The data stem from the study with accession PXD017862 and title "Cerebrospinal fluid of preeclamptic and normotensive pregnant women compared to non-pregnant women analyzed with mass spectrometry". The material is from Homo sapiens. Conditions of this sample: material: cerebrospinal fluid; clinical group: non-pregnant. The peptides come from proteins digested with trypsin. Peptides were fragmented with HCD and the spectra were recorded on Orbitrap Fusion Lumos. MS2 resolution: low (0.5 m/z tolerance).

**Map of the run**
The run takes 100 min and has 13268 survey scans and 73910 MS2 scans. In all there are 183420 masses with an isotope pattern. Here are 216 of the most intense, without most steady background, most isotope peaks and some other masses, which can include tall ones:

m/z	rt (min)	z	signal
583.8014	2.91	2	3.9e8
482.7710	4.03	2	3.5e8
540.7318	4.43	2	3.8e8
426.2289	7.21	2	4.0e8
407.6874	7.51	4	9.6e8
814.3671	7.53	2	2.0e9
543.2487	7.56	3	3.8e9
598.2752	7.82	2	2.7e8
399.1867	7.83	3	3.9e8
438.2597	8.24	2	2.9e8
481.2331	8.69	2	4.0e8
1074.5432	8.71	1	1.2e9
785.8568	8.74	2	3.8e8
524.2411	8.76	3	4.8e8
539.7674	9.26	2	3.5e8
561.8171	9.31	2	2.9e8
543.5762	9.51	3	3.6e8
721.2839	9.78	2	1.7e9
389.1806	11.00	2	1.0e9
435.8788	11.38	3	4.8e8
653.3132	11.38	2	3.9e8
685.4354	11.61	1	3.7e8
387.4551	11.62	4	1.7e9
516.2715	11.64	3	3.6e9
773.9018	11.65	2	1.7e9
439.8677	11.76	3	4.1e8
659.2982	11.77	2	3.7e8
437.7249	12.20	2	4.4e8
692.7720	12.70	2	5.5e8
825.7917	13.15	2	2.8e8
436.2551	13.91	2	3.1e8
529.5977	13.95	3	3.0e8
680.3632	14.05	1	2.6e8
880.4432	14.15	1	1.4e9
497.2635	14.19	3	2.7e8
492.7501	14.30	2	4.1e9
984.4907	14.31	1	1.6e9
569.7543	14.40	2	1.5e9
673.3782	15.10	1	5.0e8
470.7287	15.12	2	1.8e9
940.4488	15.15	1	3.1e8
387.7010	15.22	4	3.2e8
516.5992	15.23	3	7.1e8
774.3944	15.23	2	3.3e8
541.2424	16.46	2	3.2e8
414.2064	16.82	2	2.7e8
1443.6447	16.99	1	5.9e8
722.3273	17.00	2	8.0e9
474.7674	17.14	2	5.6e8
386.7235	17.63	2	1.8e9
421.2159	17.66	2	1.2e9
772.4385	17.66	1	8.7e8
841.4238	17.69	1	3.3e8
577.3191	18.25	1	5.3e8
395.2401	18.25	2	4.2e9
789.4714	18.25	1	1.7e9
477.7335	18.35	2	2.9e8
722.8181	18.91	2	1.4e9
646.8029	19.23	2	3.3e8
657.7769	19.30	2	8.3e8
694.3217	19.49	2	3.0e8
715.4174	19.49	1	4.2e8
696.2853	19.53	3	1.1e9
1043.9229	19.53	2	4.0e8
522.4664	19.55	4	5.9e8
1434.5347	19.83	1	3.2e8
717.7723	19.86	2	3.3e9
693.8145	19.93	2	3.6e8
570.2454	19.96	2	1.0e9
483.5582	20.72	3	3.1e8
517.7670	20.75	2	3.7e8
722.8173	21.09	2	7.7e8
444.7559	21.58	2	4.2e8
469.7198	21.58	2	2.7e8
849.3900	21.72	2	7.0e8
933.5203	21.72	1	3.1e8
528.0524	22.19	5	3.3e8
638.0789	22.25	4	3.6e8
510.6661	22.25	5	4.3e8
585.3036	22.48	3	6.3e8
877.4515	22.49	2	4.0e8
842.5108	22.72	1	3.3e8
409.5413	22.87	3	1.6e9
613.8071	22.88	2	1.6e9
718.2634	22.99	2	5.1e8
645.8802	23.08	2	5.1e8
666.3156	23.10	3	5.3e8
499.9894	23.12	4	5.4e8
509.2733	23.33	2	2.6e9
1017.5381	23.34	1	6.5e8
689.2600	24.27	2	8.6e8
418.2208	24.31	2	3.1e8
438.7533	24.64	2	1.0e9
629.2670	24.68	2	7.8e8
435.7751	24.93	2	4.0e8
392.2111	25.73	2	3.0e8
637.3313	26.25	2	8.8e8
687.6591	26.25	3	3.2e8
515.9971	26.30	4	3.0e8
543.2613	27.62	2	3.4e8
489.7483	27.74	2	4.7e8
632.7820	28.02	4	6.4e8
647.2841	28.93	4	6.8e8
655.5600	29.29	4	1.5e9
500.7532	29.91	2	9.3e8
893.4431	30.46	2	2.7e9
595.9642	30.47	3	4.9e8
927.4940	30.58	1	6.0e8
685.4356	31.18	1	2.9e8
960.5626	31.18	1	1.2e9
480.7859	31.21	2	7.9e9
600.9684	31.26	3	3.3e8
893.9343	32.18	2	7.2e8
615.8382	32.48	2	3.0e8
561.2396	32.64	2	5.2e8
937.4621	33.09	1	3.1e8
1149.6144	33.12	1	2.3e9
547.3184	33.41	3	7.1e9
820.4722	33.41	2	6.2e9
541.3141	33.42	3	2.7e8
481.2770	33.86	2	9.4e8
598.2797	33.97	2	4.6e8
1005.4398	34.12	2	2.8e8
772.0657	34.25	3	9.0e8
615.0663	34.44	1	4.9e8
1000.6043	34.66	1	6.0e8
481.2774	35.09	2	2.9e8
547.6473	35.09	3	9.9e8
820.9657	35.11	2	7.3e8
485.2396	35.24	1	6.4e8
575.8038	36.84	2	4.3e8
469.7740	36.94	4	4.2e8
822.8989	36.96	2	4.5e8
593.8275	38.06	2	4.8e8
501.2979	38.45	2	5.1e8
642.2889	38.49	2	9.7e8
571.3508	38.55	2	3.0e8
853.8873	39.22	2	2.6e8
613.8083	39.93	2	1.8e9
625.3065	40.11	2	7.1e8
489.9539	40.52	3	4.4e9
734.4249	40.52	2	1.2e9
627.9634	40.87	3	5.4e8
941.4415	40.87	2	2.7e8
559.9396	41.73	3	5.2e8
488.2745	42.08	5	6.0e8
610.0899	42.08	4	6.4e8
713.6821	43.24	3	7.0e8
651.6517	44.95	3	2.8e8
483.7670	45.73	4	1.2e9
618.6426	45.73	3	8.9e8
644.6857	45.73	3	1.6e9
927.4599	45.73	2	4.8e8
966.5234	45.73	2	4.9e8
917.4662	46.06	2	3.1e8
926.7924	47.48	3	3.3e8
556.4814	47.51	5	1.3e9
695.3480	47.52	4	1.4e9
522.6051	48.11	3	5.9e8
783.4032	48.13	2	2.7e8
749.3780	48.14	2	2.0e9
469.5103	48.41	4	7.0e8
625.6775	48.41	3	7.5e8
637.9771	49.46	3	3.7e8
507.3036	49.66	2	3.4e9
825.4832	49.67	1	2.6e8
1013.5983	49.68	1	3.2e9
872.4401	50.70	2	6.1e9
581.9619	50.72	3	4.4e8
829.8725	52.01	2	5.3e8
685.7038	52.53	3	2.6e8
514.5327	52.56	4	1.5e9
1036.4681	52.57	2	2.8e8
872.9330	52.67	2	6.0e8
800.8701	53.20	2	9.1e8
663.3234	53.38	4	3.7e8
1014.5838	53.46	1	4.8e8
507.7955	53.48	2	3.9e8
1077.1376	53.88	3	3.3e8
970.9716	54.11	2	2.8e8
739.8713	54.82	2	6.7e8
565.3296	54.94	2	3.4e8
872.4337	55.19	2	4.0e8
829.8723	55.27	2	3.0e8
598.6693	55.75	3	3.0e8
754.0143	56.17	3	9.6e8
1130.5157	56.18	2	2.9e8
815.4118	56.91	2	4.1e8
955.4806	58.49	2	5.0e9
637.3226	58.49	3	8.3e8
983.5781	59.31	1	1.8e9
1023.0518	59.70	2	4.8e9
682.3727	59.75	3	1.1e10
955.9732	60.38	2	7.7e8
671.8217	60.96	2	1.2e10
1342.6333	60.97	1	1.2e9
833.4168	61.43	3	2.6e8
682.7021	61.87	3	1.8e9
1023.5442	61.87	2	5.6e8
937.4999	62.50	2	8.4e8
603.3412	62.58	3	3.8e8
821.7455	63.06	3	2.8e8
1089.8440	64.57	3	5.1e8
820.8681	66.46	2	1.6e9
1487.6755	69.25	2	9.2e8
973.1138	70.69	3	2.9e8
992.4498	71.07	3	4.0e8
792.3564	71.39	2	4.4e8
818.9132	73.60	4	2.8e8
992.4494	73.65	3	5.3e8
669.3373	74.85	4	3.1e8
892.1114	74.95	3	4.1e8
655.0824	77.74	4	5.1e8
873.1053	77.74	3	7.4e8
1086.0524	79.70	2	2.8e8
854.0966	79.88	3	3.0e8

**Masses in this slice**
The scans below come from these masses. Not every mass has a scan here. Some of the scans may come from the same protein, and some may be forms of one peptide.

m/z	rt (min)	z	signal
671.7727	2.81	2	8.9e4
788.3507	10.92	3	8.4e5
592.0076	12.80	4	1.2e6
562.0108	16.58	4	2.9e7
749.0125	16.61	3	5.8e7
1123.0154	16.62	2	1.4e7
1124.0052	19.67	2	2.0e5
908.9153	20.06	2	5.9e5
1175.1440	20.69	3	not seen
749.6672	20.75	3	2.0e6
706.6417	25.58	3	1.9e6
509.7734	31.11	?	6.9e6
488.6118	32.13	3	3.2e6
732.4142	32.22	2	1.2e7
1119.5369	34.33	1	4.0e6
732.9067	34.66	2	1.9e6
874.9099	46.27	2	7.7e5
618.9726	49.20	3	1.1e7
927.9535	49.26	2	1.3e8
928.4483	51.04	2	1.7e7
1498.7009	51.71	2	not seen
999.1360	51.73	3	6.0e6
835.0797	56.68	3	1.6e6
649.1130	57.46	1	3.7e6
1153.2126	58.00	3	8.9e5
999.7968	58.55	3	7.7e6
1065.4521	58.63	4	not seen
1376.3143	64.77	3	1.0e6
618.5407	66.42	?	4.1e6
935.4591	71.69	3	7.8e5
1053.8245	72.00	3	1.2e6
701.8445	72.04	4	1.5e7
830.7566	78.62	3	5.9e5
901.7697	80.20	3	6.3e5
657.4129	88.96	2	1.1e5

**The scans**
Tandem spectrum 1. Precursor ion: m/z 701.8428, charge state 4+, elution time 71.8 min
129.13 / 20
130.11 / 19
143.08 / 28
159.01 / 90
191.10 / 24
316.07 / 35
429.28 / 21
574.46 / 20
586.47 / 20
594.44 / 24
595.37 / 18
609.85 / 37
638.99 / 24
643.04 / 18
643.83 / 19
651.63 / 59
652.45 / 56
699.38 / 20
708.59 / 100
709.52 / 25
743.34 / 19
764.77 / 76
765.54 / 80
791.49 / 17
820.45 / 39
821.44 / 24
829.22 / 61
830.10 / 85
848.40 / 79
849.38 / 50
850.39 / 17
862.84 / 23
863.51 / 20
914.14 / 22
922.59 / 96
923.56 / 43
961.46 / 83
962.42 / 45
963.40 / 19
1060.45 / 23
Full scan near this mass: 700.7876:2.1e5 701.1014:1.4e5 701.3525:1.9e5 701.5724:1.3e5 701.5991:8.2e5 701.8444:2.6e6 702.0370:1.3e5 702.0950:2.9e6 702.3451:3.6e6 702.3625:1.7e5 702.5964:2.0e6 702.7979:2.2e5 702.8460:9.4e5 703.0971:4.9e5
Peptide call: AWSLQC[+57.0215]TAFVLFC[+57.0215]AWC[+57.0215]ALNSAKAK as its M+1 isotope
Probability: 50%
Also possible: anything else (prob. 50%)
From: Neuroendocrine convertase 1 (PCSK1, P29120), if the peptide is right
Marked peaks: 820.45 (y14²⁺), 586.47 (b5), 129.13 (y1-H2O), 159.01 (Imm-W)

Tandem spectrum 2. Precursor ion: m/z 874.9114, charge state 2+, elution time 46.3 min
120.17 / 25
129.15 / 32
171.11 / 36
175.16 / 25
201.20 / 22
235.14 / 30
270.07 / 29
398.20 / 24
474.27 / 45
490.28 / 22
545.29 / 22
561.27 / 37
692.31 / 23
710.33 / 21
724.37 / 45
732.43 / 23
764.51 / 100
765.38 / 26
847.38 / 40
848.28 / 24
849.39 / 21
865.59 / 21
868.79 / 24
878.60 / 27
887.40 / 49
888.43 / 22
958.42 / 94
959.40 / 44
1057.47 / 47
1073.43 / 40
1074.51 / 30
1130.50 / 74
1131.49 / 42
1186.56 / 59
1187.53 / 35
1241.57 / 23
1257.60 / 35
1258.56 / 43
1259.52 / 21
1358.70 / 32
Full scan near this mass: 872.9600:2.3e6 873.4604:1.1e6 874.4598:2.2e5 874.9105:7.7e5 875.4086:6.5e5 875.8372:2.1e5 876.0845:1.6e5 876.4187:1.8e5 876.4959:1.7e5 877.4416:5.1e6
Peptide call: DFQTAEVAYYSPTTR
Probability: 99%
From: UPF0606 protein KIAA1549L (KIAA1549L, Q6ZVL6)
Marked peaks: 175.16 (y1 +R), 474.27 (y4 +PTT), 561.27 (y5 +S), 724.37 (y6 +Y), 887.40 (y7 +Y), 958.42 (y8 +A), 1057.47 (y9 +V), 1186.56 (y10 +E), 1257.60 (y11 +A), 1358.70 (y12 +T), 692.31 (b6), 545.29 (b5-H2O), 1258.56 (b11-NH3), 235.14 (a2), 120.17 (Imm-F), 888.43 (y7 13C), 959.40 (y8 13C), 1187.53 (y10 13C), 1259.52 (b11-NH3 13C)

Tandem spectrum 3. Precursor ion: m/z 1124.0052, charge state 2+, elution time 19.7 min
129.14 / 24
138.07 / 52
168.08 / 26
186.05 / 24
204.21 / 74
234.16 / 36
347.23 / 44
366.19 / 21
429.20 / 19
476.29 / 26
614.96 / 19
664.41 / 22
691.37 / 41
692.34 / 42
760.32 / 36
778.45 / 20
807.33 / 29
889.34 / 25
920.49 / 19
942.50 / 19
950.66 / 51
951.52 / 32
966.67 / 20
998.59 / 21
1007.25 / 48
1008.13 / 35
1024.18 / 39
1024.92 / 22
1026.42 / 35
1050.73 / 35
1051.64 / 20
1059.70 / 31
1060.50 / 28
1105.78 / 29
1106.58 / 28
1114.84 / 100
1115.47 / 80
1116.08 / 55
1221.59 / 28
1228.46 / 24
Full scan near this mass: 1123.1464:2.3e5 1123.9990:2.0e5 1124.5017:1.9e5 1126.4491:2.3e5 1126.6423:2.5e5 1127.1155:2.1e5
Peptide call: KANDESN[+0.9840]EHSDVIDSQ[+0.9840]ELSK
Probability: 70%
Also possible: KANDESN[+0.9840]EHSDVIDSQELSK as its M+1 isotope (prob. 10%); anything else (prob. 20%)
Deamidation and a 13C precursor both add about 1 Da.
From: Osteopontin (SPP1, P10451)
Marked peaks (first sequence): 234.16 (y2 +SK), 347.23 (y3 +L), 476.29 (y4 +E), 692.34 (y6 +SQ[+0.9840]), 807.33 (y7 +D), 920.49 (y8 +I), 1221.59 (y11 +SDV), 1024.92 (y18²⁺), 429.20 (b4), 760.32 (b7 +ESN[+0.9840]), 889.34 (b8 +E), 1026.42 (b9 +H), 1228.46 (b11 +SD), 614.96 (b11²⁺), 664.41 (b12²⁺ +V), 778.45 (b14²⁺ +ID), 129.14 (y1-H2O), 1114.84 (precursor-H2O²⁺)

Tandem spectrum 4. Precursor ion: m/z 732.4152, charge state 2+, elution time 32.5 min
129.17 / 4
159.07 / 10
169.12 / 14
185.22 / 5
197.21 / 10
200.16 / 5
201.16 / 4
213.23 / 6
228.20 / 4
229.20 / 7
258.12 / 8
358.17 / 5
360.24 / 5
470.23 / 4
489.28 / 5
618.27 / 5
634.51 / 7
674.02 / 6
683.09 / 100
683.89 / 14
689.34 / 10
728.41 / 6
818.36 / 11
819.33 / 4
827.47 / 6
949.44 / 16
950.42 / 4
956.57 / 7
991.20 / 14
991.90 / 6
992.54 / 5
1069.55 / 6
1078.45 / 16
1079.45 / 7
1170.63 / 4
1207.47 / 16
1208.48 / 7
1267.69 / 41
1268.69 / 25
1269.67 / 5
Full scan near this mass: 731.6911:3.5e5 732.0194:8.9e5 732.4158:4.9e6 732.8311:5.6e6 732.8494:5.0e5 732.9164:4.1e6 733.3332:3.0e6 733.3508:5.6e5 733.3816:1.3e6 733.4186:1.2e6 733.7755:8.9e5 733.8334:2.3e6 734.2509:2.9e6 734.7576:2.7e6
Peptide call: VPPTLEVTQQPVR
Probability: 99%
From: Tyrosine-protein phosphatase non-receptor type substrate 1 (SIRPA, P78324) (or a close relative)
Marked peaks: 728.41 (y6), 827.47 (y7 +V), 956.57 (y8 +E), 1069.55 (y9 +L), 1170.63 (y10 +T), 1267.69 (y11 +P), 634.51 (y11²⁺), 683.09 (y12²⁺ +P), 197.21 (b2 +VP), 674.02 (y12-H2O²⁺), 169.12 (a2), 1268.69 (y11 13C)

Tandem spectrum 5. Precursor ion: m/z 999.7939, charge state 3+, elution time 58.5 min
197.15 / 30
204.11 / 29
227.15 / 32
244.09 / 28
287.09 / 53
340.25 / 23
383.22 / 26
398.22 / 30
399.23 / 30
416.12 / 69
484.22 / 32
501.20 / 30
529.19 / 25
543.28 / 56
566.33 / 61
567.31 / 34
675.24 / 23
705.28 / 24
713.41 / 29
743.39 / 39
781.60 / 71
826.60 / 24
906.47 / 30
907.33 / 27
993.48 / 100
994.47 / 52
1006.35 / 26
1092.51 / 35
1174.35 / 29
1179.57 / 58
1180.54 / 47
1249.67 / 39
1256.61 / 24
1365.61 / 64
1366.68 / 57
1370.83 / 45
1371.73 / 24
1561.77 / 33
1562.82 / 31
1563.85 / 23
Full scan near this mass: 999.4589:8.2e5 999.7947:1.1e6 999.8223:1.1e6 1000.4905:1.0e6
Peptide call: N[+0.9840]GNELSDFQTN[+0.9840]VDPVGESVSYSIHSTAK
Probability: 35%
Also possible: N[+0.9840]GNELSDFQTNVDPVGESVSYSIHSTAK as its M+1 isotope (prob. 25%); N[+0.9840]GNELSDFQ[+0.9840]TNVDPVGESVSYSIHSTAK (prob. 20%); NGN[+0.9840]ELSDFQTN[+0.9840]VDPVGESVSYSIHSTAK (prob. 5%); anything else (prob. 15%)
From: Tyrosine-protein phosphatase non-receptor type substrate 1 (SIRPA, P78324)
Marked peaks (first sequence): 204.11 (y4²⁺), 543.28 (y5 +H), 743.39 (y7 +SI), 906.47 (y8 +Y), 993.48 (y9 +S), 1092.51 (y10 +V), 1179.57 (y11 +S), 1365.61 (y13 +GE), 1561.77 (y15 +PV), 781.60 (y15²⁺), 287.09 (b3 +N[+0.9840]GN), 416.12 (b4 +E), 529.19 (b5 +L), 1006.35 (b9), 398.22 (b4-H2O), 501.20 (a5), 994.47 (y9 13C), 1180.54 (y11 13C), 1366.68 (y13 13C), 1562.82 (y15 13C)

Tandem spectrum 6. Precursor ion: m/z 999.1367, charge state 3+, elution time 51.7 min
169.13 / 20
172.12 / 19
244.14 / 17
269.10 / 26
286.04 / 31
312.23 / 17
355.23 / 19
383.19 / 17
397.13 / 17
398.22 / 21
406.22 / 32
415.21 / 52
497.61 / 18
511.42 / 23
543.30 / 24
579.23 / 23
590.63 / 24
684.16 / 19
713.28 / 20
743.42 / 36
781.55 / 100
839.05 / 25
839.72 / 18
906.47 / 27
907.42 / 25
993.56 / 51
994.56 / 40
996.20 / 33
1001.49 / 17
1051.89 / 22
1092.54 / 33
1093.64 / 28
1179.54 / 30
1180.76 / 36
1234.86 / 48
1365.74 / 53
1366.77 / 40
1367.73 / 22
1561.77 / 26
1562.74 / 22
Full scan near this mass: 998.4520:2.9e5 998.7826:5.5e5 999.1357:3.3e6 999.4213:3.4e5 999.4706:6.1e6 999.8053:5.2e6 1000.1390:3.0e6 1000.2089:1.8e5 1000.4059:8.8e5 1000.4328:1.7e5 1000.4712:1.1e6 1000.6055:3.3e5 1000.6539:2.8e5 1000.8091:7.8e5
Peptide call: NGNELSDFQTNVDPVGESVSYSIHSTAK
Probability: 99%
From: Tyrosine-protein phosphatase non-receptor type substrate 1 (SIRPA, P78324)
Marked peaks: 406.22 (y4), 543.30 (y5 +H), 743.42 (y7 +SI), 906.47 (y8 +Y), 993.56 (y9 +S), 1092.54 (y10 +V), 1179.54 (y11 +S), 590.63 (y11²⁺), 1365.74 (y13 +GE), 1561.77 (y15 +PV), 781.55 (y15²⁺), 839.05 (y16²⁺ +D), 996.20 (y19²⁺ +TNV), 1234.86 (y23²⁺), 172.12 (b2 +NG), 286.04 (b3 +N), 415.21 (b4 +E), 269.10 (b3-NH3), 397.13 (b4-H2O), 398.22 (b4-NH3), 713.28 (b7-NH3), 994.56 (y9 13C), 1093.64 (y10 13C), 1366.77 (y13 13C), 1562.74 (y15 13C)

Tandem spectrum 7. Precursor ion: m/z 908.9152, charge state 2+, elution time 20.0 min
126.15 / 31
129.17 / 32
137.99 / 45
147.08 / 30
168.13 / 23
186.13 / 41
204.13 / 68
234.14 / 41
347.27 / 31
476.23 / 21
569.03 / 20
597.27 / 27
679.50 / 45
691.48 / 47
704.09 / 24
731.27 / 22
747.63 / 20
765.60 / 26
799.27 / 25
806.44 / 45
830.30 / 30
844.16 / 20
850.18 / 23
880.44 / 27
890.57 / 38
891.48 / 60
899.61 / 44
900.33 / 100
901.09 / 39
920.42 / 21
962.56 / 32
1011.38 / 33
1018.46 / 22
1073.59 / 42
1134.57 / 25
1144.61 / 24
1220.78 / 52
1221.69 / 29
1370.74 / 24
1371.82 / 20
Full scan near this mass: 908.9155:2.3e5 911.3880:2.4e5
Peptide call: ESNEHSDVIDSQELSK
Probability: 99%
From: Osteopontin (SPP1, P10451)
Marked peaks: 147.08 (y1 +K), 234.14 (y2 +S), 347.27 (y3 +L), 476.23 (y4 +E), 691.48 (y6 +SQ), 806.44 (y7 +D), 1018.46 (y9 +VI), 1220.78 (y11 +SD), 679.50 (y12²⁺ +H), 597.27 (b5), 799.27 (b7 +SD), 1011.38 (b9 +VI), 129.17 (y1-H2O), 880.44 (b8-H2O), 900.33 (precursor-H2O²⁺), 1221.69 (y11 13C)

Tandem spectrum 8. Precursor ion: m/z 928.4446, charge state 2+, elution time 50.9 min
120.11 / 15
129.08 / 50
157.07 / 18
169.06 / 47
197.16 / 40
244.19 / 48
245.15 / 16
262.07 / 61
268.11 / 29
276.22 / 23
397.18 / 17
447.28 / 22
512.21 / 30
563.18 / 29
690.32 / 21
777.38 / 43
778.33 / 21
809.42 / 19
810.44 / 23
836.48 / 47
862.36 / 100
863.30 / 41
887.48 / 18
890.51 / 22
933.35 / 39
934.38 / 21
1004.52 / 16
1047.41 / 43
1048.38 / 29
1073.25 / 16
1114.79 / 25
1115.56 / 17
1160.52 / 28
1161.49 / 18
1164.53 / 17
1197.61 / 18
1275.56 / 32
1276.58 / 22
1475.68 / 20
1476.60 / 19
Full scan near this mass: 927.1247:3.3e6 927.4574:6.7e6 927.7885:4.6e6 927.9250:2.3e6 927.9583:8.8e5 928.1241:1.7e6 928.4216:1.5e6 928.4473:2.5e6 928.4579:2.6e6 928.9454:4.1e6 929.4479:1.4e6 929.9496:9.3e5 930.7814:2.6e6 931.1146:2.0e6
Peptide call: AIPVAQ[+0.9840]DLNAPSDWDSR
Probability: 85%
Also possible: AIPVAQDLN[+0.9840]APSDWDSR (prob. 10%)
Localization is not certain.
From: Osteopontin (SPP1, P10451)
Marked peaks (first sequence): 262.07 (y2 +SR), 563.18 (y4 +WD), 862.36 (y7 +PSD), 933.35 (y8 +A), 1047.41 (y9 +N), 1160.52 (y10 +L), 1275.56 (y11 +D), 1475.68 (y13 +AQ[+0.9840]), 836.48 (y15²⁺ +PV), 809.42 (b8), 157.07 (a2 or y1-H2O), 863.30 (y7 13C), 934.38 (y8 13C), 1048.38 (y9 13C), 1161.49 (y10 13C), 1476.60 (y13 13C)

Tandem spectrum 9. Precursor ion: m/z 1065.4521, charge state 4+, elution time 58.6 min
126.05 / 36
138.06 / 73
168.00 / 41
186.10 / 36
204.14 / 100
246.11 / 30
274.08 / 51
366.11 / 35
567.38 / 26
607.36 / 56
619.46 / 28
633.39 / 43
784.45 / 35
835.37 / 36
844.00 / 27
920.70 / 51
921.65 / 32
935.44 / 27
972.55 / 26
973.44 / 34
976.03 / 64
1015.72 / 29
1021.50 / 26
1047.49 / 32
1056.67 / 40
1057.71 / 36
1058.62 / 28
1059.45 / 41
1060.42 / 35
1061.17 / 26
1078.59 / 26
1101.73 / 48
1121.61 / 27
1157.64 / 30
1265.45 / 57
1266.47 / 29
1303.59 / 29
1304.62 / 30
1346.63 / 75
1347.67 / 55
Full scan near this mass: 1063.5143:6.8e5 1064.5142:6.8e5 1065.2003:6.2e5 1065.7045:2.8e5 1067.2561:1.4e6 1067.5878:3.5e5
Peptide call: LC[+57.0215]SGHGYC[+57.0215]TTGAIC[+57.0215]IC[+57.0215]DESFQGDDC[+57.0215]SVFSHDLPSYIK as its M+2 isotope
Probability: 90%
From: Reelin (RELN, P78509)
Marked peaks: 607.36 (y5), 835.37 (y7 +DL), 972.55 (y8 +H), 1059.45 (y9 +S), 1101.73 (y19²⁺), 1303.59 (y22²⁺ +C[+57.0215]DE), 274.08 (b2 +LC[+57.0215]), 935.44 (b8), 1265.45 (b12), 633.39 (b12²⁺), 246.11 (a2), 1060.42 (y9 13C), 1266.47 (b12 13C)

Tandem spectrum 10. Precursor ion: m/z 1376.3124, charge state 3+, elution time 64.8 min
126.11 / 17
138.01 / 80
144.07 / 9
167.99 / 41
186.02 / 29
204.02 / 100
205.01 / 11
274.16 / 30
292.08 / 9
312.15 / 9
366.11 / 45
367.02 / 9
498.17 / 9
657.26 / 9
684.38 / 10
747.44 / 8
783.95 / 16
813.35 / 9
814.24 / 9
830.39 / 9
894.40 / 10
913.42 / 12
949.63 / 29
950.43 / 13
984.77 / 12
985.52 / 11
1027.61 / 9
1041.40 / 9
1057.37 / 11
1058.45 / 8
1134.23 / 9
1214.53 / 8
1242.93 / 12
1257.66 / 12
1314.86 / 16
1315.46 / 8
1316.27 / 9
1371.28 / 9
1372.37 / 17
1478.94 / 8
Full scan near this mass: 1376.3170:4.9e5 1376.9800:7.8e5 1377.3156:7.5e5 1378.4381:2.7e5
Peptide call: VTEANWETIQGGVIGSGC[+57.0215]GQLAPYAHGDSLYFNGC[+57.0215]QIR as its M+1 isotope
Probability: 85%
Also possible: anything else (prob. 15%)
From: Reelin (RELN, P78509)
Marked peaks: 747.44 (y6), 894.40 (y7 +F), 1057.37 (y8 +Y), 1257.66 (y10 +SL), 1372.37 (y11 +D), 783.95 (y13²⁺ +HG), 1041.40 (y18²⁺), 1134.23 (y20²⁺ +GQ), 1214.53 (y21²⁺ +C[+57.0215]), 1314.86 (y24²⁺ +GSG), 1371.28 (y25²⁺ +I), 830.39 (b7), 1478.94 (b29²⁺), 312.15 (b3-H2O), 498.17 (b5-NH3), 813.35 (b7-NH3), 913.42 (b8-H2O), 684.38 (b6-NH3 or b13-H2O²⁺), 1242.93 (y22²⁺ or y34³⁺), 1058.45 (y8 13C)

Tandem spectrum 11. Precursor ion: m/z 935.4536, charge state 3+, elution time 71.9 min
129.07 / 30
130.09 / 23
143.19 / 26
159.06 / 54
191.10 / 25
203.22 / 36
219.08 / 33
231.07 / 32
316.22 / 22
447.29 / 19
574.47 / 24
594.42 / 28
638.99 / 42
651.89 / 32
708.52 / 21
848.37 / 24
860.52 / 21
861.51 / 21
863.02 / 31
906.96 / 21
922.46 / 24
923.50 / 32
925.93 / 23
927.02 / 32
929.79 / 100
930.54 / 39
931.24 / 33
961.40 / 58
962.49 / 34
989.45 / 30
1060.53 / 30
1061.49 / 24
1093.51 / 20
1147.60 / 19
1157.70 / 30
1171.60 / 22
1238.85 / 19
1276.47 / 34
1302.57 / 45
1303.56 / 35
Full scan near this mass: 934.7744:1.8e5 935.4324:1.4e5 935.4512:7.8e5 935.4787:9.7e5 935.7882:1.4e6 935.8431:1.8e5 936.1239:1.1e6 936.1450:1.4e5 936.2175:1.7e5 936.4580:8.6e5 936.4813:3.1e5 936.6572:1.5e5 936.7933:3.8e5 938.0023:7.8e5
Peptide call: AWSLQC[+57.0215]TAFVLFC[+57.0215]AWC[+57.0215]ALNSAKAK as its M+1 isotope
Probability: 40%
Also possible: AWSLQ[+0.9840]C[+57.0215]TAFVLFC[+57.0215]AWC[+57.0215]ALNSAKAK (prob. 5%); anything else (prob. 55%)
Deamidation and a 13C precursor both add about 1 Da.
From: Neuroendocrine convertase 1 (PCSK1, P29120), if the peptide is right
Marked peaks (first sequence): 1093.51 (b18²⁺), 129.07 (y1-H2O), 1147.60 (b10-NH3), 159.06 (Imm-W)

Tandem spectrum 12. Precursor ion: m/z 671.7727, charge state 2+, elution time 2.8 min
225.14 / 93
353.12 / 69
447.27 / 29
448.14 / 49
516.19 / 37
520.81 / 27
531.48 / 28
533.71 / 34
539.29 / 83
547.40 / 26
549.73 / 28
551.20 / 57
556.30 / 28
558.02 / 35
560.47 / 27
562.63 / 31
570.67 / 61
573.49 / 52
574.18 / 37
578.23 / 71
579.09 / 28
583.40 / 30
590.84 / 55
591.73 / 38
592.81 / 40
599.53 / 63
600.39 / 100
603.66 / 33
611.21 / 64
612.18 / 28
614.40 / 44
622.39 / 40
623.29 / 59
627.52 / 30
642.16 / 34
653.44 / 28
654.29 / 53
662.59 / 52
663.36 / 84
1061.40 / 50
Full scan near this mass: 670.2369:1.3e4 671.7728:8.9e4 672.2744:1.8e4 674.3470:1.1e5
Peptide call: SGHGSC[+57.0215]DHGIC[+57.0215]R
Probability: 45%
Also possible: anything else (prob. 55%)
From: Reelin (RELN, P78509), if the peptide is right
Marked peaks: 448.14 (y3 +IC[+57.0215]R), 642.16 (y5 +HG), 1061.40 (y9), 531.48 (y9²⁺), 662.59 (precursor-H2O²⁺)

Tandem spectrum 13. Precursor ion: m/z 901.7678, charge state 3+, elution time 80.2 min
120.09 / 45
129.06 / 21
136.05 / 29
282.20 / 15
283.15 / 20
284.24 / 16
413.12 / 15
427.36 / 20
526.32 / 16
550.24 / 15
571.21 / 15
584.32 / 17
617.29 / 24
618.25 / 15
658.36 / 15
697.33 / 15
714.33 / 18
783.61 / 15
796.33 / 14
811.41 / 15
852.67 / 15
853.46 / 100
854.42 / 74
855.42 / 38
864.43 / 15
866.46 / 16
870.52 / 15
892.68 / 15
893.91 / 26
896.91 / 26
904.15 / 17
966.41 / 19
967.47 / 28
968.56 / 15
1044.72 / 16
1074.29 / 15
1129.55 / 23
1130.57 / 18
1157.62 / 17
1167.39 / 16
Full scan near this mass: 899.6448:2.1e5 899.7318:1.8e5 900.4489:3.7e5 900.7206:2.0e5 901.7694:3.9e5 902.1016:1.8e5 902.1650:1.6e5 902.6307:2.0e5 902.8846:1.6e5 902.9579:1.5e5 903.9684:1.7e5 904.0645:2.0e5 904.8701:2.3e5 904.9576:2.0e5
Peptide call: C[+57.0215]LGN[+0.9840]GNPPPEEFLFYLPGQPEGIR as its M+1 isotope
Probability: 45%
Also possible: C[+57.0215]LGN[+0.9840]GN[+0.9840]PPPEEFLFYLPGQPEGIR (prob. 20%); C[+57.0215]LGNGN[+0.9840]PPPEEFLFYLPGQPEGIR as its M+1 isotope (prob. 10%); C[+57.0215]LGN[+0.9840]GNPPPEEFLFYLPGQ[+0.9840]PEGIR (prob. 5%); anything else (prob. 20%)
From: CD166 antigen (ALCAM, Q13740), if the peptide is right
Marked peaks (first sequence): 571.21 (y5), 853.46 (y8 +PGQ), 427.36 (y8²⁺), 966.41 (y9 +L), 1129.55 (y10 +Y), 617.29 (b6), 714.33 (b7 +P), 811.41 (b8 +P), 697.33 (b7-NH3), 120.09 (Imm-F), 136.05 (Imm-Y), 1130.57 (y10 13C)

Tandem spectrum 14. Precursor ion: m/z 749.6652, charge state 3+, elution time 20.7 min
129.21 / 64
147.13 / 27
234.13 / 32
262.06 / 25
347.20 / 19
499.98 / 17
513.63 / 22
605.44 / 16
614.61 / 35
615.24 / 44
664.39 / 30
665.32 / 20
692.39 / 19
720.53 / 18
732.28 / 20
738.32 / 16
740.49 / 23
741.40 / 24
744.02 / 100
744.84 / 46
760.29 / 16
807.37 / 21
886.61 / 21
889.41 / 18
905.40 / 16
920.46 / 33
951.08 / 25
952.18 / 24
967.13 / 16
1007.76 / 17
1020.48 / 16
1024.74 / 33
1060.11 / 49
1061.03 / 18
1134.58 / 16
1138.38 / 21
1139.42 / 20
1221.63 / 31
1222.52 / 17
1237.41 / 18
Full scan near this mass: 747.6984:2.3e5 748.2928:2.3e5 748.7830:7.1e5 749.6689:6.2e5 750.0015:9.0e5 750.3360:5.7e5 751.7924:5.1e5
Compared with scan 7, this peptide measures about 430.16 Da heavier. Shared peaks include scan 7's y1, y2 and y3.
Peptide call: KANDESN[+0.9840]EHSDVIDSQ[+0.9840]ELSK
Probability: 55%
Also possible: KAN[+0.9840]DESNEHSDVIDSQ[+0.9840]ELSK (prob. 40%)
Localization is not certain.
From: Osteopontin (SPP1, P10451)
Marked peaks (first sequence): 147.13 (y1 +K), 234.13 (y2 +S), 347.20 (y3 +L), 605.44 (y5 +Q[+0.9840]E), 692.39 (y6 +S), 807.37 (y7 +D), 920.46 (y8 +I), 1134.58 (y10 +DV), 1221.63 (y11 +S), 1024.74 (y18²⁺), 1060.11 (y19²⁺ +A), 760.29 (b7), 889.41 (b8 +E), 614.61 (b11²⁺ +HSD), 664.39 (b12²⁺ +V), 886.61 (b16²⁺), 951.08 (b17²⁺ +E), 1007.76 (b18²⁺ +L), 732.28 (a7), 744.02 (precursor-H2O³⁺), 1222.52 (y11 13C)

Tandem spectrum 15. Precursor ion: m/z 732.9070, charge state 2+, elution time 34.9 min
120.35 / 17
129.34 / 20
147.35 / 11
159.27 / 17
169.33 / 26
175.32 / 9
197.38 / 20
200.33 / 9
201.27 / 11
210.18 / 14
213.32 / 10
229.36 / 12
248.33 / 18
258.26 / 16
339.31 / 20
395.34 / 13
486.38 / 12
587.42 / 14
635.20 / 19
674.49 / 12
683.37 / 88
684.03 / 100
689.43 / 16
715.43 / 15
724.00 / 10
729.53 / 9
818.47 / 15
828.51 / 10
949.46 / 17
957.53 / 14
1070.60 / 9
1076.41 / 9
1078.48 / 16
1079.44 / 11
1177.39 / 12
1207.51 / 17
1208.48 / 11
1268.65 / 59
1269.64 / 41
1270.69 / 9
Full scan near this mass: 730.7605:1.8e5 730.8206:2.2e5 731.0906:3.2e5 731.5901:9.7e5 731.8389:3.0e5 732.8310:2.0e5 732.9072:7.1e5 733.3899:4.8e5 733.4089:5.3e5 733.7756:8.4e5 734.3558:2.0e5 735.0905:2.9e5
Peptide call: VPPTLEVTQ[+0.9840]QPVR
Probability: 55%
Also possible: VPPTLEVTQQ[+0.9840]PVR (prob. 40%)
Localization is not certain.
From: Tyrosine-protein phosphatase non-receptor type substrate 1 (SIRPA, P78324) (or a close relative)
Marked peaks (first sequence): 175.32 (y1 +R), 729.53 (y6), 828.51 (y7 +V), 957.53 (y8 +E), 1070.60 (y9 +L), 1268.65 (y11 +PT), 635.20 (y11²⁺), 683.37 (y12²⁺ +P), 197.38 (b2 +VP), 395.34 (b4 +PT), 949.46 (b9-NH3), 169.33 (a2), 724.00 (precursor-H2O²⁺), 1269.64 (y11 13C)

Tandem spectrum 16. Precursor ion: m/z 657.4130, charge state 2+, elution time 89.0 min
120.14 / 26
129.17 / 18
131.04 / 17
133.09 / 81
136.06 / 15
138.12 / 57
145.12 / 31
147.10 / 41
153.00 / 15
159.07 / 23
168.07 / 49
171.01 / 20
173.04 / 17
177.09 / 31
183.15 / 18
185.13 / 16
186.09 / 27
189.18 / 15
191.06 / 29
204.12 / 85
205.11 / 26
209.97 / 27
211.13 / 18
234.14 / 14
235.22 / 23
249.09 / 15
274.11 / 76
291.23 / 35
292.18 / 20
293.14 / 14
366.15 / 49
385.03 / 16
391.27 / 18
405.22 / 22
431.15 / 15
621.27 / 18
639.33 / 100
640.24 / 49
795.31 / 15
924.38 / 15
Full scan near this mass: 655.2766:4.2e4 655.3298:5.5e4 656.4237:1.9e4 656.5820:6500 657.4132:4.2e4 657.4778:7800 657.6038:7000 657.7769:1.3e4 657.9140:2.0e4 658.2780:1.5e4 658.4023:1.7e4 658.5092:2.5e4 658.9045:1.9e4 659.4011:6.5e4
Peptide call: no confident match

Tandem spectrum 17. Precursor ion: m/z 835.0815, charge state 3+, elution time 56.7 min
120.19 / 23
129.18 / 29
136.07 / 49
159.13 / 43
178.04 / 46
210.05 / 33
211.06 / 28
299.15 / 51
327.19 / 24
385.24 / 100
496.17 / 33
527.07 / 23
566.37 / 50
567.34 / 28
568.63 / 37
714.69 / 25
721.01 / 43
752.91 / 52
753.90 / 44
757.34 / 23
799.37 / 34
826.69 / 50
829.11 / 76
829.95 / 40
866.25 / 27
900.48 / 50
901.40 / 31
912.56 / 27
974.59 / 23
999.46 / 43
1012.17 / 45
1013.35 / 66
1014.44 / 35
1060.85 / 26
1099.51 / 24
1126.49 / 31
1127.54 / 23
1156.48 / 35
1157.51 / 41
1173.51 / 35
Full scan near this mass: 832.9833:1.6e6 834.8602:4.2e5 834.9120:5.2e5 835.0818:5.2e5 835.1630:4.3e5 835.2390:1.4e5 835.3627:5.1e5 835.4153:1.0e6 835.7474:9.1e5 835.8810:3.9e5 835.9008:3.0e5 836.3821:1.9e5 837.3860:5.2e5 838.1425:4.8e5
Peptide call: EDVHSQVIC[+57.0215]EVAHVTLQ[+0.9840]GDPLR
Probability: 75%
Also possible: anything else (prob. 25%)
From: Tyrosine-protein phosphatase non-receptor type substrate 1 (SIRPA, P78324) (or a close relative), if the peptide is right
Marked peaks: 385.24 (y3 +PLR), 799.37 (y7), 900.48 (y8 +T), 999.46 (y9 +V), 1012.17 (y18²⁺), 721.01 (y19³⁺ +H), 752.91 (b13²⁺), 714.69 (y19-H2O³⁺), 1099.51 (b20-H2O²⁺), 829.11 (precursor-H2O³⁺), 901.40 (y8 13C)

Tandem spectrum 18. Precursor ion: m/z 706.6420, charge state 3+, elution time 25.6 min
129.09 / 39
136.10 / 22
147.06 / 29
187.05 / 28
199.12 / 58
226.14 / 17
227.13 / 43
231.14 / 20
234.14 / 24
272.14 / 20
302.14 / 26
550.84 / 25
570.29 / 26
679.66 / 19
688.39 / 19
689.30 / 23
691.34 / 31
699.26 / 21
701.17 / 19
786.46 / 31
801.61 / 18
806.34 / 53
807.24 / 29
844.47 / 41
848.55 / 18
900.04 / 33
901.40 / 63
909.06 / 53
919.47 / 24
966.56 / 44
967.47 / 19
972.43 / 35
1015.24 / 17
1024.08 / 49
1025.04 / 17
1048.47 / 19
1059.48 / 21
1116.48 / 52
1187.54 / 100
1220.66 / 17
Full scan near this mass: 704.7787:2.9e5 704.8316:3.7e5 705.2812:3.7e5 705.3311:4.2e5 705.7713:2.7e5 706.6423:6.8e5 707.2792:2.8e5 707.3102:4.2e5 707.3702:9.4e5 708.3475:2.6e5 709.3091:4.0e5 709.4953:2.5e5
Against scan 7, this peptide measures about 301.09 Da heavier. The peaks in common include that scan's y1, y2, y6, y7, y11 and y12²⁺.
Peptide call: AN[+0.9840]DESNEHSDVIDSQELSK
Probability: 98%
From: Osteopontin (SPP1, P10451)
Marked peaks: 147.06 (y1 +K), 234.14 (y2 +S), 691.34 (y6), 806.34 (y7 +D), 919.47 (y8 +I), 1220.66 (y11 +SDV), 679.66 (y12²⁺ +H), 844.47 (y15²⁺ +SNE), 909.06 (y16²⁺ +E), 966.56 (y17²⁺ +D), 1024.08 (y18²⁺ +N[+0.9840]), 187.05 (b2 +AN[+0.9840]), 302.14 (b3 +D), 550.84 (b10²⁺), 129.09 (y1-H2O), 901.40 (y8-H2O), 900.04 (y16-H2O²⁺), 807.24 (y7 13C)

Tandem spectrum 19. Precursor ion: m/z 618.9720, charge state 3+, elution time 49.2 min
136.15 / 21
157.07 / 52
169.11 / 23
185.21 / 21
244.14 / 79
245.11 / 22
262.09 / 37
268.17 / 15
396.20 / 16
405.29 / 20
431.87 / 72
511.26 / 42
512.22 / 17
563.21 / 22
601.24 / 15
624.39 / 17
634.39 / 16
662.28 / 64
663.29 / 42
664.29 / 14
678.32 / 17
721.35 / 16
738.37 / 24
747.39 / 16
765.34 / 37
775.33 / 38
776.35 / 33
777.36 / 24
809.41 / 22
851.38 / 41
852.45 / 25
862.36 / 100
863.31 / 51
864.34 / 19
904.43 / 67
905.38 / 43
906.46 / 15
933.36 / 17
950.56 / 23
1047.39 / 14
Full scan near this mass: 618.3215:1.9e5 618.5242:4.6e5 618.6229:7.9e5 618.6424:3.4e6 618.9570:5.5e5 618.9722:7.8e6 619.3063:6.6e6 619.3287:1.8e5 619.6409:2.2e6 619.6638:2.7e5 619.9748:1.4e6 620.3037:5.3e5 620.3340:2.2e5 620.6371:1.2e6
Against scan 8, this peptide measures about 0.98 Da lighter. Recurring here: that scan's y2, y4, y7, y8 and y9.
Peptide call: AIPVAQDLNAPSDWDSR
Probability: 99%
From: Osteopontin (SPP1, P10451)
Marked peaks: 262.09 (y2 +SR), 563.21 (y4 +WD), 678.32 (y5 +D), 765.34 (y6 +S), 862.36 (y7 +P), 431.87 (y7²⁺), 933.36 (y8 +A), 1047.39 (y9 +N), 185.21 (b2 +AI), 244.14 (y2-H2O), 747.39 (y6-H2O), 157.07 (y1-H2O or a2), 396.20 (b8-H2O²⁺ or b8-NH3²⁺), 863.31 (y7 13C)

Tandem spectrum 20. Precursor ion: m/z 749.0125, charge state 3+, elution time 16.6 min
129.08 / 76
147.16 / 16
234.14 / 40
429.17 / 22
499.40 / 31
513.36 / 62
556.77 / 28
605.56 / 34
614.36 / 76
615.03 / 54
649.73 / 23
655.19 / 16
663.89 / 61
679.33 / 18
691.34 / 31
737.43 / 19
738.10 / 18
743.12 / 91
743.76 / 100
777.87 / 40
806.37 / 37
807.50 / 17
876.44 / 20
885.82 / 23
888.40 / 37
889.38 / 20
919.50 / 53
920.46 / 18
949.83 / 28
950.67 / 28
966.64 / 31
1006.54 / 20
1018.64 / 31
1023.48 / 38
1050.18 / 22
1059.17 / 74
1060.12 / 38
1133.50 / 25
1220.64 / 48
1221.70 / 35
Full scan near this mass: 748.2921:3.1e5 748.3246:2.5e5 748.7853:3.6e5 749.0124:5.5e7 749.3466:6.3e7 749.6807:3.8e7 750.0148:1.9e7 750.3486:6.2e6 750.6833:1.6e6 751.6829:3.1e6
Relative to scan 7, the neutral mass is about 428.20 Da heavier. Shared peaks include that scan's y1, y2, y6, y7, y9, y11 and y12²⁺.
Peptide call: KANDESNEHSDVIDSQELSK
Probability: 99%
From: Osteopontin (SPP1, P10451)
Marked peaks: 147.16 (y1 +K), 234.14 (y2 +S), 691.34 (y6), 806.37 (y7 +D), 919.50 (y8 +I), 1018.64 (y9 +V), 1133.50 (y10 +D), 1220.64 (y11 +S), 679.33 (y12²⁺ +H), 966.64 (y17²⁺), 1023.48 (y18²⁺ +N), 1059.17 (y19²⁺ +A), 429.17 (b4), 888.40 (b8), 513.36 (b9²⁺ +H), 556.77 (b10²⁺ +S), 614.36 (b11²⁺ +D), 663.89 (b12²⁺ +V), 777.87 (b14²⁺ +ID), 885.82 (b16²⁺ +SQ), 949.83 (b17²⁺ +E), 1006.54 (b18²⁺ +L), 129.08 (y1-H2O), 876.44 (b16-H2O²⁺), 655.19 (b12-H2O²⁺ or b12-NH3²⁺), 1050.18 (b19²⁺ or y19-H2O²⁺), 743.12 (precursor-H2O³⁺), 807.50 (y7 13C), 889.38 (b8 13C), 920.46 (y8 13C), 1221.70 (y11 13C)

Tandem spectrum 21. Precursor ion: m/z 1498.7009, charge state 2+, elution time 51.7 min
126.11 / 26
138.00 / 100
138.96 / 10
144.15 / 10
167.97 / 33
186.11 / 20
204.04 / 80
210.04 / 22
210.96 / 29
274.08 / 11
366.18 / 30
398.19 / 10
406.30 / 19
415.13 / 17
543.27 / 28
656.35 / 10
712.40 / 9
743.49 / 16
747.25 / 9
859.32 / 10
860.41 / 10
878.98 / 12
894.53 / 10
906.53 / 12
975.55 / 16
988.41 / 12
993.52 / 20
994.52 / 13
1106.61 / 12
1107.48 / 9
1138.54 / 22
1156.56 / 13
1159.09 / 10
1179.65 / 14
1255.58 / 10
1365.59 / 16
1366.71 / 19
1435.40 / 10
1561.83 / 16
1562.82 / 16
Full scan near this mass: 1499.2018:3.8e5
Peptide call: NGNELSDFQTNVDPVGESVSYSIHSTAK as its M+1 isotope
Probability: 85%
Also possible: anything else (prob. 15%)
From: Tyrosine-protein phosphatase non-receptor type substrate 1 (SIRPA, P78324)
Marked peaks: 406.30 (y4), 543.27 (y5 +H), 656.35 (y6 +I), 743.49 (y7 +S), 906.53 (y8 +Y), 993.52 (y9 +S), 1179.65 (y11 +SV), 1365.59 (y13 +GE), 1561.83 (y15 +PV), 415.13 (b4), 1106.61 (b10), 975.55 (y9-H2O), 398.19 (b4-NH3), 712.40 (b7-H2O), 859.32 (b8-H2O), 860.41 (b8-NH3), 988.41 (b9-NH3), 144.15 (a2), 994.52 (y9 13C), 1107.48 (b10 13C), 1562.82 (y15 13C)

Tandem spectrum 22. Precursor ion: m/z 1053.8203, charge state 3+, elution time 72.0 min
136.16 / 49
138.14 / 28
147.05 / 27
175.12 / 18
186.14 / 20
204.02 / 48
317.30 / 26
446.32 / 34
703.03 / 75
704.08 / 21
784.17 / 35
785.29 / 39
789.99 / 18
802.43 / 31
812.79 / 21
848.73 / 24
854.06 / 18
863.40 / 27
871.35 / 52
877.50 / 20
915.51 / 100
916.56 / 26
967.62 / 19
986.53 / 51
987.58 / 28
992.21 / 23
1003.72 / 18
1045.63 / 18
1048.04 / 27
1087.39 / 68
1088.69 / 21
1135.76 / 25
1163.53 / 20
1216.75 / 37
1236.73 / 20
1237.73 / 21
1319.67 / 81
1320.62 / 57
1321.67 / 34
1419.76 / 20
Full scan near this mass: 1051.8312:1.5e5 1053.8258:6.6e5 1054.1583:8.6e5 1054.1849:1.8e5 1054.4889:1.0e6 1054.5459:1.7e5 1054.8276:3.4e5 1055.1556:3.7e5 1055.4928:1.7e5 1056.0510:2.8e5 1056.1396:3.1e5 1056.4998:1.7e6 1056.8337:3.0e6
Peptide call: SSPSFSSLHYQDAGNYVCETALQEVEGLK
Probability: 99%
From: CD166 antigen (ALCAM, Q13740)
Marked peaks: 317.30 (y3 +GLK), 446.32 (y4 +E), 802.43 (y7 +QEV), 915.51 (y8 +L), 986.53 (y9 +A), 1216.75 (y11 +ET), 1319.67 (y12 +C), 848.73 (y15²⁺ +NYV), 175.12 (b2 +SS), 871.35 (b16²⁺), 147.05 (y1 or a2), 789.99 (b15²⁺ or y21³⁺), 1087.39 (b20²⁺ or y10), 1048.04 (precursor-H2O³⁺), 136.16 (Imm-Y), 916.56 (y8 13C), 987.58 (y9 13C), 1320.62 (y12 13C)

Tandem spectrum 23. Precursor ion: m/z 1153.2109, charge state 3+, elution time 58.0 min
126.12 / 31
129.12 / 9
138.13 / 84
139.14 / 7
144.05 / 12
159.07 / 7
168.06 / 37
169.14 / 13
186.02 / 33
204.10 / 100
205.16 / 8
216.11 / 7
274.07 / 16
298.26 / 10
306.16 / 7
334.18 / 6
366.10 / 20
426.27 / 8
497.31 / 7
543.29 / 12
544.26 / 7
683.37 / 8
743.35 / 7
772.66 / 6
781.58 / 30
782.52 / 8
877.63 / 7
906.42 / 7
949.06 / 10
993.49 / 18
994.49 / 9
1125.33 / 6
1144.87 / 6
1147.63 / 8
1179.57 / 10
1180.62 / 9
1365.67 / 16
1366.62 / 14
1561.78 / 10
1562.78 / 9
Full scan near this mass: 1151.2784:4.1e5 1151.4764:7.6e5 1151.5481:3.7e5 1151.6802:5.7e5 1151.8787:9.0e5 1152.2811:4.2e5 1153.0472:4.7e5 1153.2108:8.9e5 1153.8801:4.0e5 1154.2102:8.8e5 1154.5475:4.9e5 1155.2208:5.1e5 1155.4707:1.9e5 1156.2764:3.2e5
Compared with scan 6, the neutral mass is about 462.22 Da heavier. The peaks in common include that scan's y5, y7, y8, y9, y11, y13, y15 and y15²⁺.
Peptide call: WFKN[+0.9840]GNELSDFQTNVDPVGESVSYSIHSTAK
Probability: 60%
Also possible: WFKNGN[+0.9840]ELSDFQTNVDPVGESVSYSIHSTAK (prob. 10%); WFKNGNELSDFQ[+0.9840]TNVDPVGESVSYSIHSTAK (prob. 5%); anything else (prob. 25%)
Localization is not certain.
From: Tyrosine-protein phosphatase non-receptor type substrate 1 (SIRPA, P78324), if the peptide is right
Marked peaks (first sequence): 204.10 (y4²⁺), 543.29 (y5 +H), 743.35 (y7 +SI), 906.42 (y8 +Y), 993.49 (y9 +S), 497.31 (y9²⁺), 1179.57 (y11 +SV), 1365.67 (y13 +GE), 683.37 (y13²⁺), 1561.78 (y15 +PV), 781.58 (y15²⁺), 334.18 (b2 +WF), 168.06 (b2²⁺), 949.06 (b16²⁺), 129.12 (y1-H2O), 306.16 (a2), 994.49 (y9 13C), 1180.62 (y11 13C), 1366.62 (y13 13C)

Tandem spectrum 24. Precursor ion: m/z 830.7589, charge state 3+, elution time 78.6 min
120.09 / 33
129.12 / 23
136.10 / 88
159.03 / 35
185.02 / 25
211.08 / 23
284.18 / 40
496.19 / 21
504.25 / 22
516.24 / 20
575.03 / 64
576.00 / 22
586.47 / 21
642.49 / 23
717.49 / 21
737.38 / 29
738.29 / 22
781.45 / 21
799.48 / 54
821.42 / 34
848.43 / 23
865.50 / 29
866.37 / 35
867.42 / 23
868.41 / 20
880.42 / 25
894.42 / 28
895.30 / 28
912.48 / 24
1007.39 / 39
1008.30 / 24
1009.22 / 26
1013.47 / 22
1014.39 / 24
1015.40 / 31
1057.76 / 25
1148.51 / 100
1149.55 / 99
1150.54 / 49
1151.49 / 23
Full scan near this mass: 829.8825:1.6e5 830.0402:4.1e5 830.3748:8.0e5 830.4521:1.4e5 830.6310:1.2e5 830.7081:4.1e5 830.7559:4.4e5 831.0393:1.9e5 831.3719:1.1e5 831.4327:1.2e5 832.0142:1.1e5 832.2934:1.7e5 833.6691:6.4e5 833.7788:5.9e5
Peptide call: QTGPILGNMWAIDNVYIGPSCLK
Probability: 60%
Also possible: anything else (prob. 40%)
From: Reelin (RELN, P78509), if the peptide is right
Marked peaks: 717.49 (y7), 880.42 (y8 +Y), 781.45 (b8), 129.12 (y1-H2O), 894.42 (b9-H2O), 895.30 (b9-NH3), 912.48 (b9 or y16²⁺), 136.10 (Imm-Y), 159.03 (Imm-W)

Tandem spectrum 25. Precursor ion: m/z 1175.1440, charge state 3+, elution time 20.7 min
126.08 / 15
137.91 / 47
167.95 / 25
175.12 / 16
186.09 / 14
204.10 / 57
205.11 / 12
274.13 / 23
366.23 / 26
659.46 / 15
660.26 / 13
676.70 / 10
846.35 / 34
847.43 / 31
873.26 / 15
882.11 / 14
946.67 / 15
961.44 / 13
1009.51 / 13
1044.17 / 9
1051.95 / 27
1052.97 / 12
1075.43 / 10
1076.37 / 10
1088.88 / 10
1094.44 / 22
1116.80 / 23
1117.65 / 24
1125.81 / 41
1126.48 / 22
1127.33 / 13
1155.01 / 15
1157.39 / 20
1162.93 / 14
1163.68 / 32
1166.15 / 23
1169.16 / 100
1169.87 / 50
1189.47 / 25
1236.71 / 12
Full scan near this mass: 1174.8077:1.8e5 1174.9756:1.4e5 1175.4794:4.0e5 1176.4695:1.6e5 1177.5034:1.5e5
Peptide call: ELEHNAEETYGENDEN[+0.9840]TDDKNNDGEEQEVR
Probability: 30%
Also possible: ELEHNAEETYGEN[+0.9840]DENTDDKNNDGEEQEVR (prob. 30%); ELEHN[+0.9840]AEETYGENDENTDDKNNDGEEQEVR (prob. 10%); ELEHNAEETYGENDENTDDKNNDGEEQEVR as its M+1 isotope (prob. 10%); anything else (prob. 20%)
From: Golgi integral membrane protein 4 (GOLIM4, O00461), if the peptide is right
Marked peaks (first sequence): 175.12 (y1 +R), 274.13 (y2 +V), 137.91 (y2²⁺), 846.35 (y7), 961.44 (y8 +D), 1075.43 (y9 +N), 1189.47 (y10 +N), 659.46 (y11²⁺ +K), 946.67 (y16²⁺), 1125.81 (y19²⁺ +END), 1169.16 (precursor-H2O³⁺)

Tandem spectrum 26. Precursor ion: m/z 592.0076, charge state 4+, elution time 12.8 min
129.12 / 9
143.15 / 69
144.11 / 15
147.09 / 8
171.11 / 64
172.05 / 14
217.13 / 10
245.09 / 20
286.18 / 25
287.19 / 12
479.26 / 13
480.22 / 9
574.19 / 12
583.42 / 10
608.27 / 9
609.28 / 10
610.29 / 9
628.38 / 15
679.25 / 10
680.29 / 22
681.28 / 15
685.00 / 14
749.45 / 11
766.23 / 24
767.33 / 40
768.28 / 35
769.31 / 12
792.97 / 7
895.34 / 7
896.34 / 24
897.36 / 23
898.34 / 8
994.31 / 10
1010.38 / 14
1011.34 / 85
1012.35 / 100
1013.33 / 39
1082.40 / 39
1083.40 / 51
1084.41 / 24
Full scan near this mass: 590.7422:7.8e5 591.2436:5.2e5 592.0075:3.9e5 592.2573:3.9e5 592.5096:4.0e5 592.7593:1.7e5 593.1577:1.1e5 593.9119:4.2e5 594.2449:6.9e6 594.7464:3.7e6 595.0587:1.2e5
Peptide call: GKDSYETSQ[+0.9840]LDDQ[+0.9840]SAETHSHK
Probability: 75%
Also possible: anything else (prob. 25%)
From: Osteopontin (SPP1, P10451), if the peptide is right
Marked peaks: 147.09 (y1 +K), 609.28 (y5), 896.34 (y8 +SAE), 628.38 (y11²⁺ +DDQ[+0.9840]), 685.00 (y12²⁺ +L), 749.45 (y13²⁺ +Q[+0.9840]), 792.97 (y14²⁺ +S), 680.29 (b6), 129.12 (y1-H2O)

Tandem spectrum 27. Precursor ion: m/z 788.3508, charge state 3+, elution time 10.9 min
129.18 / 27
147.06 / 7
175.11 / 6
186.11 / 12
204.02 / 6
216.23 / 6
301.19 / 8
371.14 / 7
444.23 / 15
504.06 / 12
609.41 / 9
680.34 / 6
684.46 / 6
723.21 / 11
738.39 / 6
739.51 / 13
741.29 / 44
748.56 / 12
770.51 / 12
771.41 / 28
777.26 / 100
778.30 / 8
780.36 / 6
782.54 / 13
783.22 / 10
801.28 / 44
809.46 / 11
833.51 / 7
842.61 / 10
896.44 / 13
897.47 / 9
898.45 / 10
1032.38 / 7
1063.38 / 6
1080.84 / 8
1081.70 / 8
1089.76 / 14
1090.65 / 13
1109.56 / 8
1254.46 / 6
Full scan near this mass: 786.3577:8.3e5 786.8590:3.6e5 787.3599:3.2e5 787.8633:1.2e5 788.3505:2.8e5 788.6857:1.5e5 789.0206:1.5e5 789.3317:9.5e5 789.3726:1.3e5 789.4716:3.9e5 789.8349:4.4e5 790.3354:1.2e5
Peptide call: GKDSYETSQLDDQSAETHSHK
Probability: 99%
From: Osteopontin (SPP1, P10451)
Marked peaks: 147.06 (y1 +K), 609.41 (y5), 738.39 (y6 +E), 809.46 (y7 +A), 896.44 (y8 +S), 1254.46 (y11 +DDQ), 684.46 (y12²⁺ +L), 748.56 (y13²⁺ +Q), 842.61 (y15²⁺ +TS), 1089.76 (y19²⁺), 301.19 (b3 +GKD), 680.34 (b6 +SYE), 1109.56 (b10), 129.18 (y1-H2O), 739.51 (y13-H2O²⁺), 833.51 (y15-H2O²⁺), 186.11 (b2 or y3²⁺), 782.54 (precursor-H2O³⁺), 897.47 (y8 13C)

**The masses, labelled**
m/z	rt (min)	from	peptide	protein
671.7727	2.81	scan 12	SGHGSC[+57.0215]DHGIC[+57.0215]R (only a guess)	RELN, if the peptide is right
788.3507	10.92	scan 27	GKDSYETSQLDDQSAETHSHK	SPP1
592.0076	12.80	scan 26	GKDSYETSQ[+0.9840]LDDQ[+0.9840]SAETHSHK (uncertain)	SPP1, if the peptide is right
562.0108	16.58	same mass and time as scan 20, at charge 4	KANDESNEHSDVIDSQELSK	SPP1
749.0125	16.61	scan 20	KANDESNEHSDVIDSQELSK	SPP1
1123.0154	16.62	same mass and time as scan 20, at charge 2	KANDESNEHSDVIDSQELSK	SPP1
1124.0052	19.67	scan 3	KANDESN[+0.9840]EHSDVIDSQ[+0.9840]ELSK (uncertain)	SPP1
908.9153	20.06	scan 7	ESNEHSDVIDSQELSK	SPP1
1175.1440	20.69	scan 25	ELEHNAEETYGENDEN[+0.9840]TDDKNNDGEEQEVR (only a guess)	GOLIM4, if the peptide is right
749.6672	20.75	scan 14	KANDESN[+0.9840]EHSDVIDSQ[+0.9840]ELSK (site uncertain)	SPP1
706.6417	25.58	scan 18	AN[+0.9840]DESNEHSDVIDSQELSK	SPP1
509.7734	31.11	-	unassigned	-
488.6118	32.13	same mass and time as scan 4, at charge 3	VPPTLEVTQQPVR	SIRPA (or a close relative)
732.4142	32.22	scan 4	VPPTLEVTQQPVR	SIRPA (or a close relative)
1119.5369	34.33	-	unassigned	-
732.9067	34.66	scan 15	VPPTLEVTQ[+0.9840]QPVR (site uncertain)	SIRPA (or a close relative)
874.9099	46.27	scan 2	DFQTAEVAYYSPTTR	KIAA1549L
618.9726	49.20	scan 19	AIPVAQDLNAPSDWDSR	SPP1
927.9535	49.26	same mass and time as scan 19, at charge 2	AIPVAQDLNAPSDWDSR	SPP1
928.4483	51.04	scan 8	AIPVAQ[+0.9840]DLNAPSDWDSR (site uncertain)	SPP1
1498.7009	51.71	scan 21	NGNELSDFQTNVDPVGESVSYSIHSTAK as its M+1 isotope	SIRPA
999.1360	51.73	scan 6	NGNELSDFQTNVDPVGESVSYSIHSTAK	SIRPA
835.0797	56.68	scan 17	EDVHSQVIC[+57.0215]EVAHVTLQ[+0.9840]GDPLR (uncertain)	SIRPA (or a close relative), if the peptide is right
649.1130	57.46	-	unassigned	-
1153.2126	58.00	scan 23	WFKN[+0.9840]GNELSDFQTNVDPVGESVSYSIHSTAK (uncertain)	SIRPA, if the peptide is right
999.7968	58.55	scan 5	N[+0.9840]GNELSDFQTN[+0.9840]VDPVGESVSYSIHSTAK (modification uncertain)	SIRPA
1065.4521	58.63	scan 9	LC[+57.0215]SGHGYC[+57.0215]TTGAIC[+57.0215]IC[+57.0215]DESFQGDDC[+57.0215]SVFSHDLPSYIK as its M+2 isotope	RELN
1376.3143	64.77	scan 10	VTEANWETIQGGVIGSGC[+57.0215]GQLAPYAHGDSLYFNGC[+57.0215]QIR as its M+1 isotope	RELN
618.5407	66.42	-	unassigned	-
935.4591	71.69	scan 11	AWSLQC[+57.0215]TAFVLFC[+57.0215]AWC[+57.0215]ALNSAKAK as its M+1 isotope (only a guess)	PCSK1, if the peptide is right
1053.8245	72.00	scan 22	SSPSFSSLHYQDAGNYVCETALQEVEGLK	ALCAM
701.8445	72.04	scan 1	AWSLQC[+57.0215]TAFVLFC[+57.0215]AWC[+57.0215]ALNSAKAK as its M+1 isotope (uncertain)	PCSK1, if the peptide is right
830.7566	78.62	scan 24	QTGPILGNMWAIDNVYIGPSCLK (uncertain)	RELN, if the peptide is right
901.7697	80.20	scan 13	C[+57.0215]LGN[+0.9840]GNPPPEEFLFYLPGQPEGIR as its M+1 isotope (only a guess)	ALCAM, if the peptide is right
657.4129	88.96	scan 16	unassigned	-

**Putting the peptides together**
- Scans 3, 7, 8, 14, 18, 19, 20 and 27: 5 peptides of Osteopontin (SPP1, P10451). These scans cover residues 204-241 and 249-268 of its 314 residues. Scan 26 may belong here too.
- Scans 4, 5, 6, 15 and 21: 2 peptides of Tyrosine-protein phosphatase non-receptor type substrate 1 (SIRPA, P78324). These scans cover residues 187-214 and 252-264 of its 504 residues. 1 of the peptides could also come from a close relative. Scans 17 and 23 may belong here too.
- Scans 9 and 10: 2 peptides of Reelin (RELN, P78509). These scans cover residues 3234-3270 and 3278-3315 of its 3460 residues. Scans 12 and 24 may belong here too.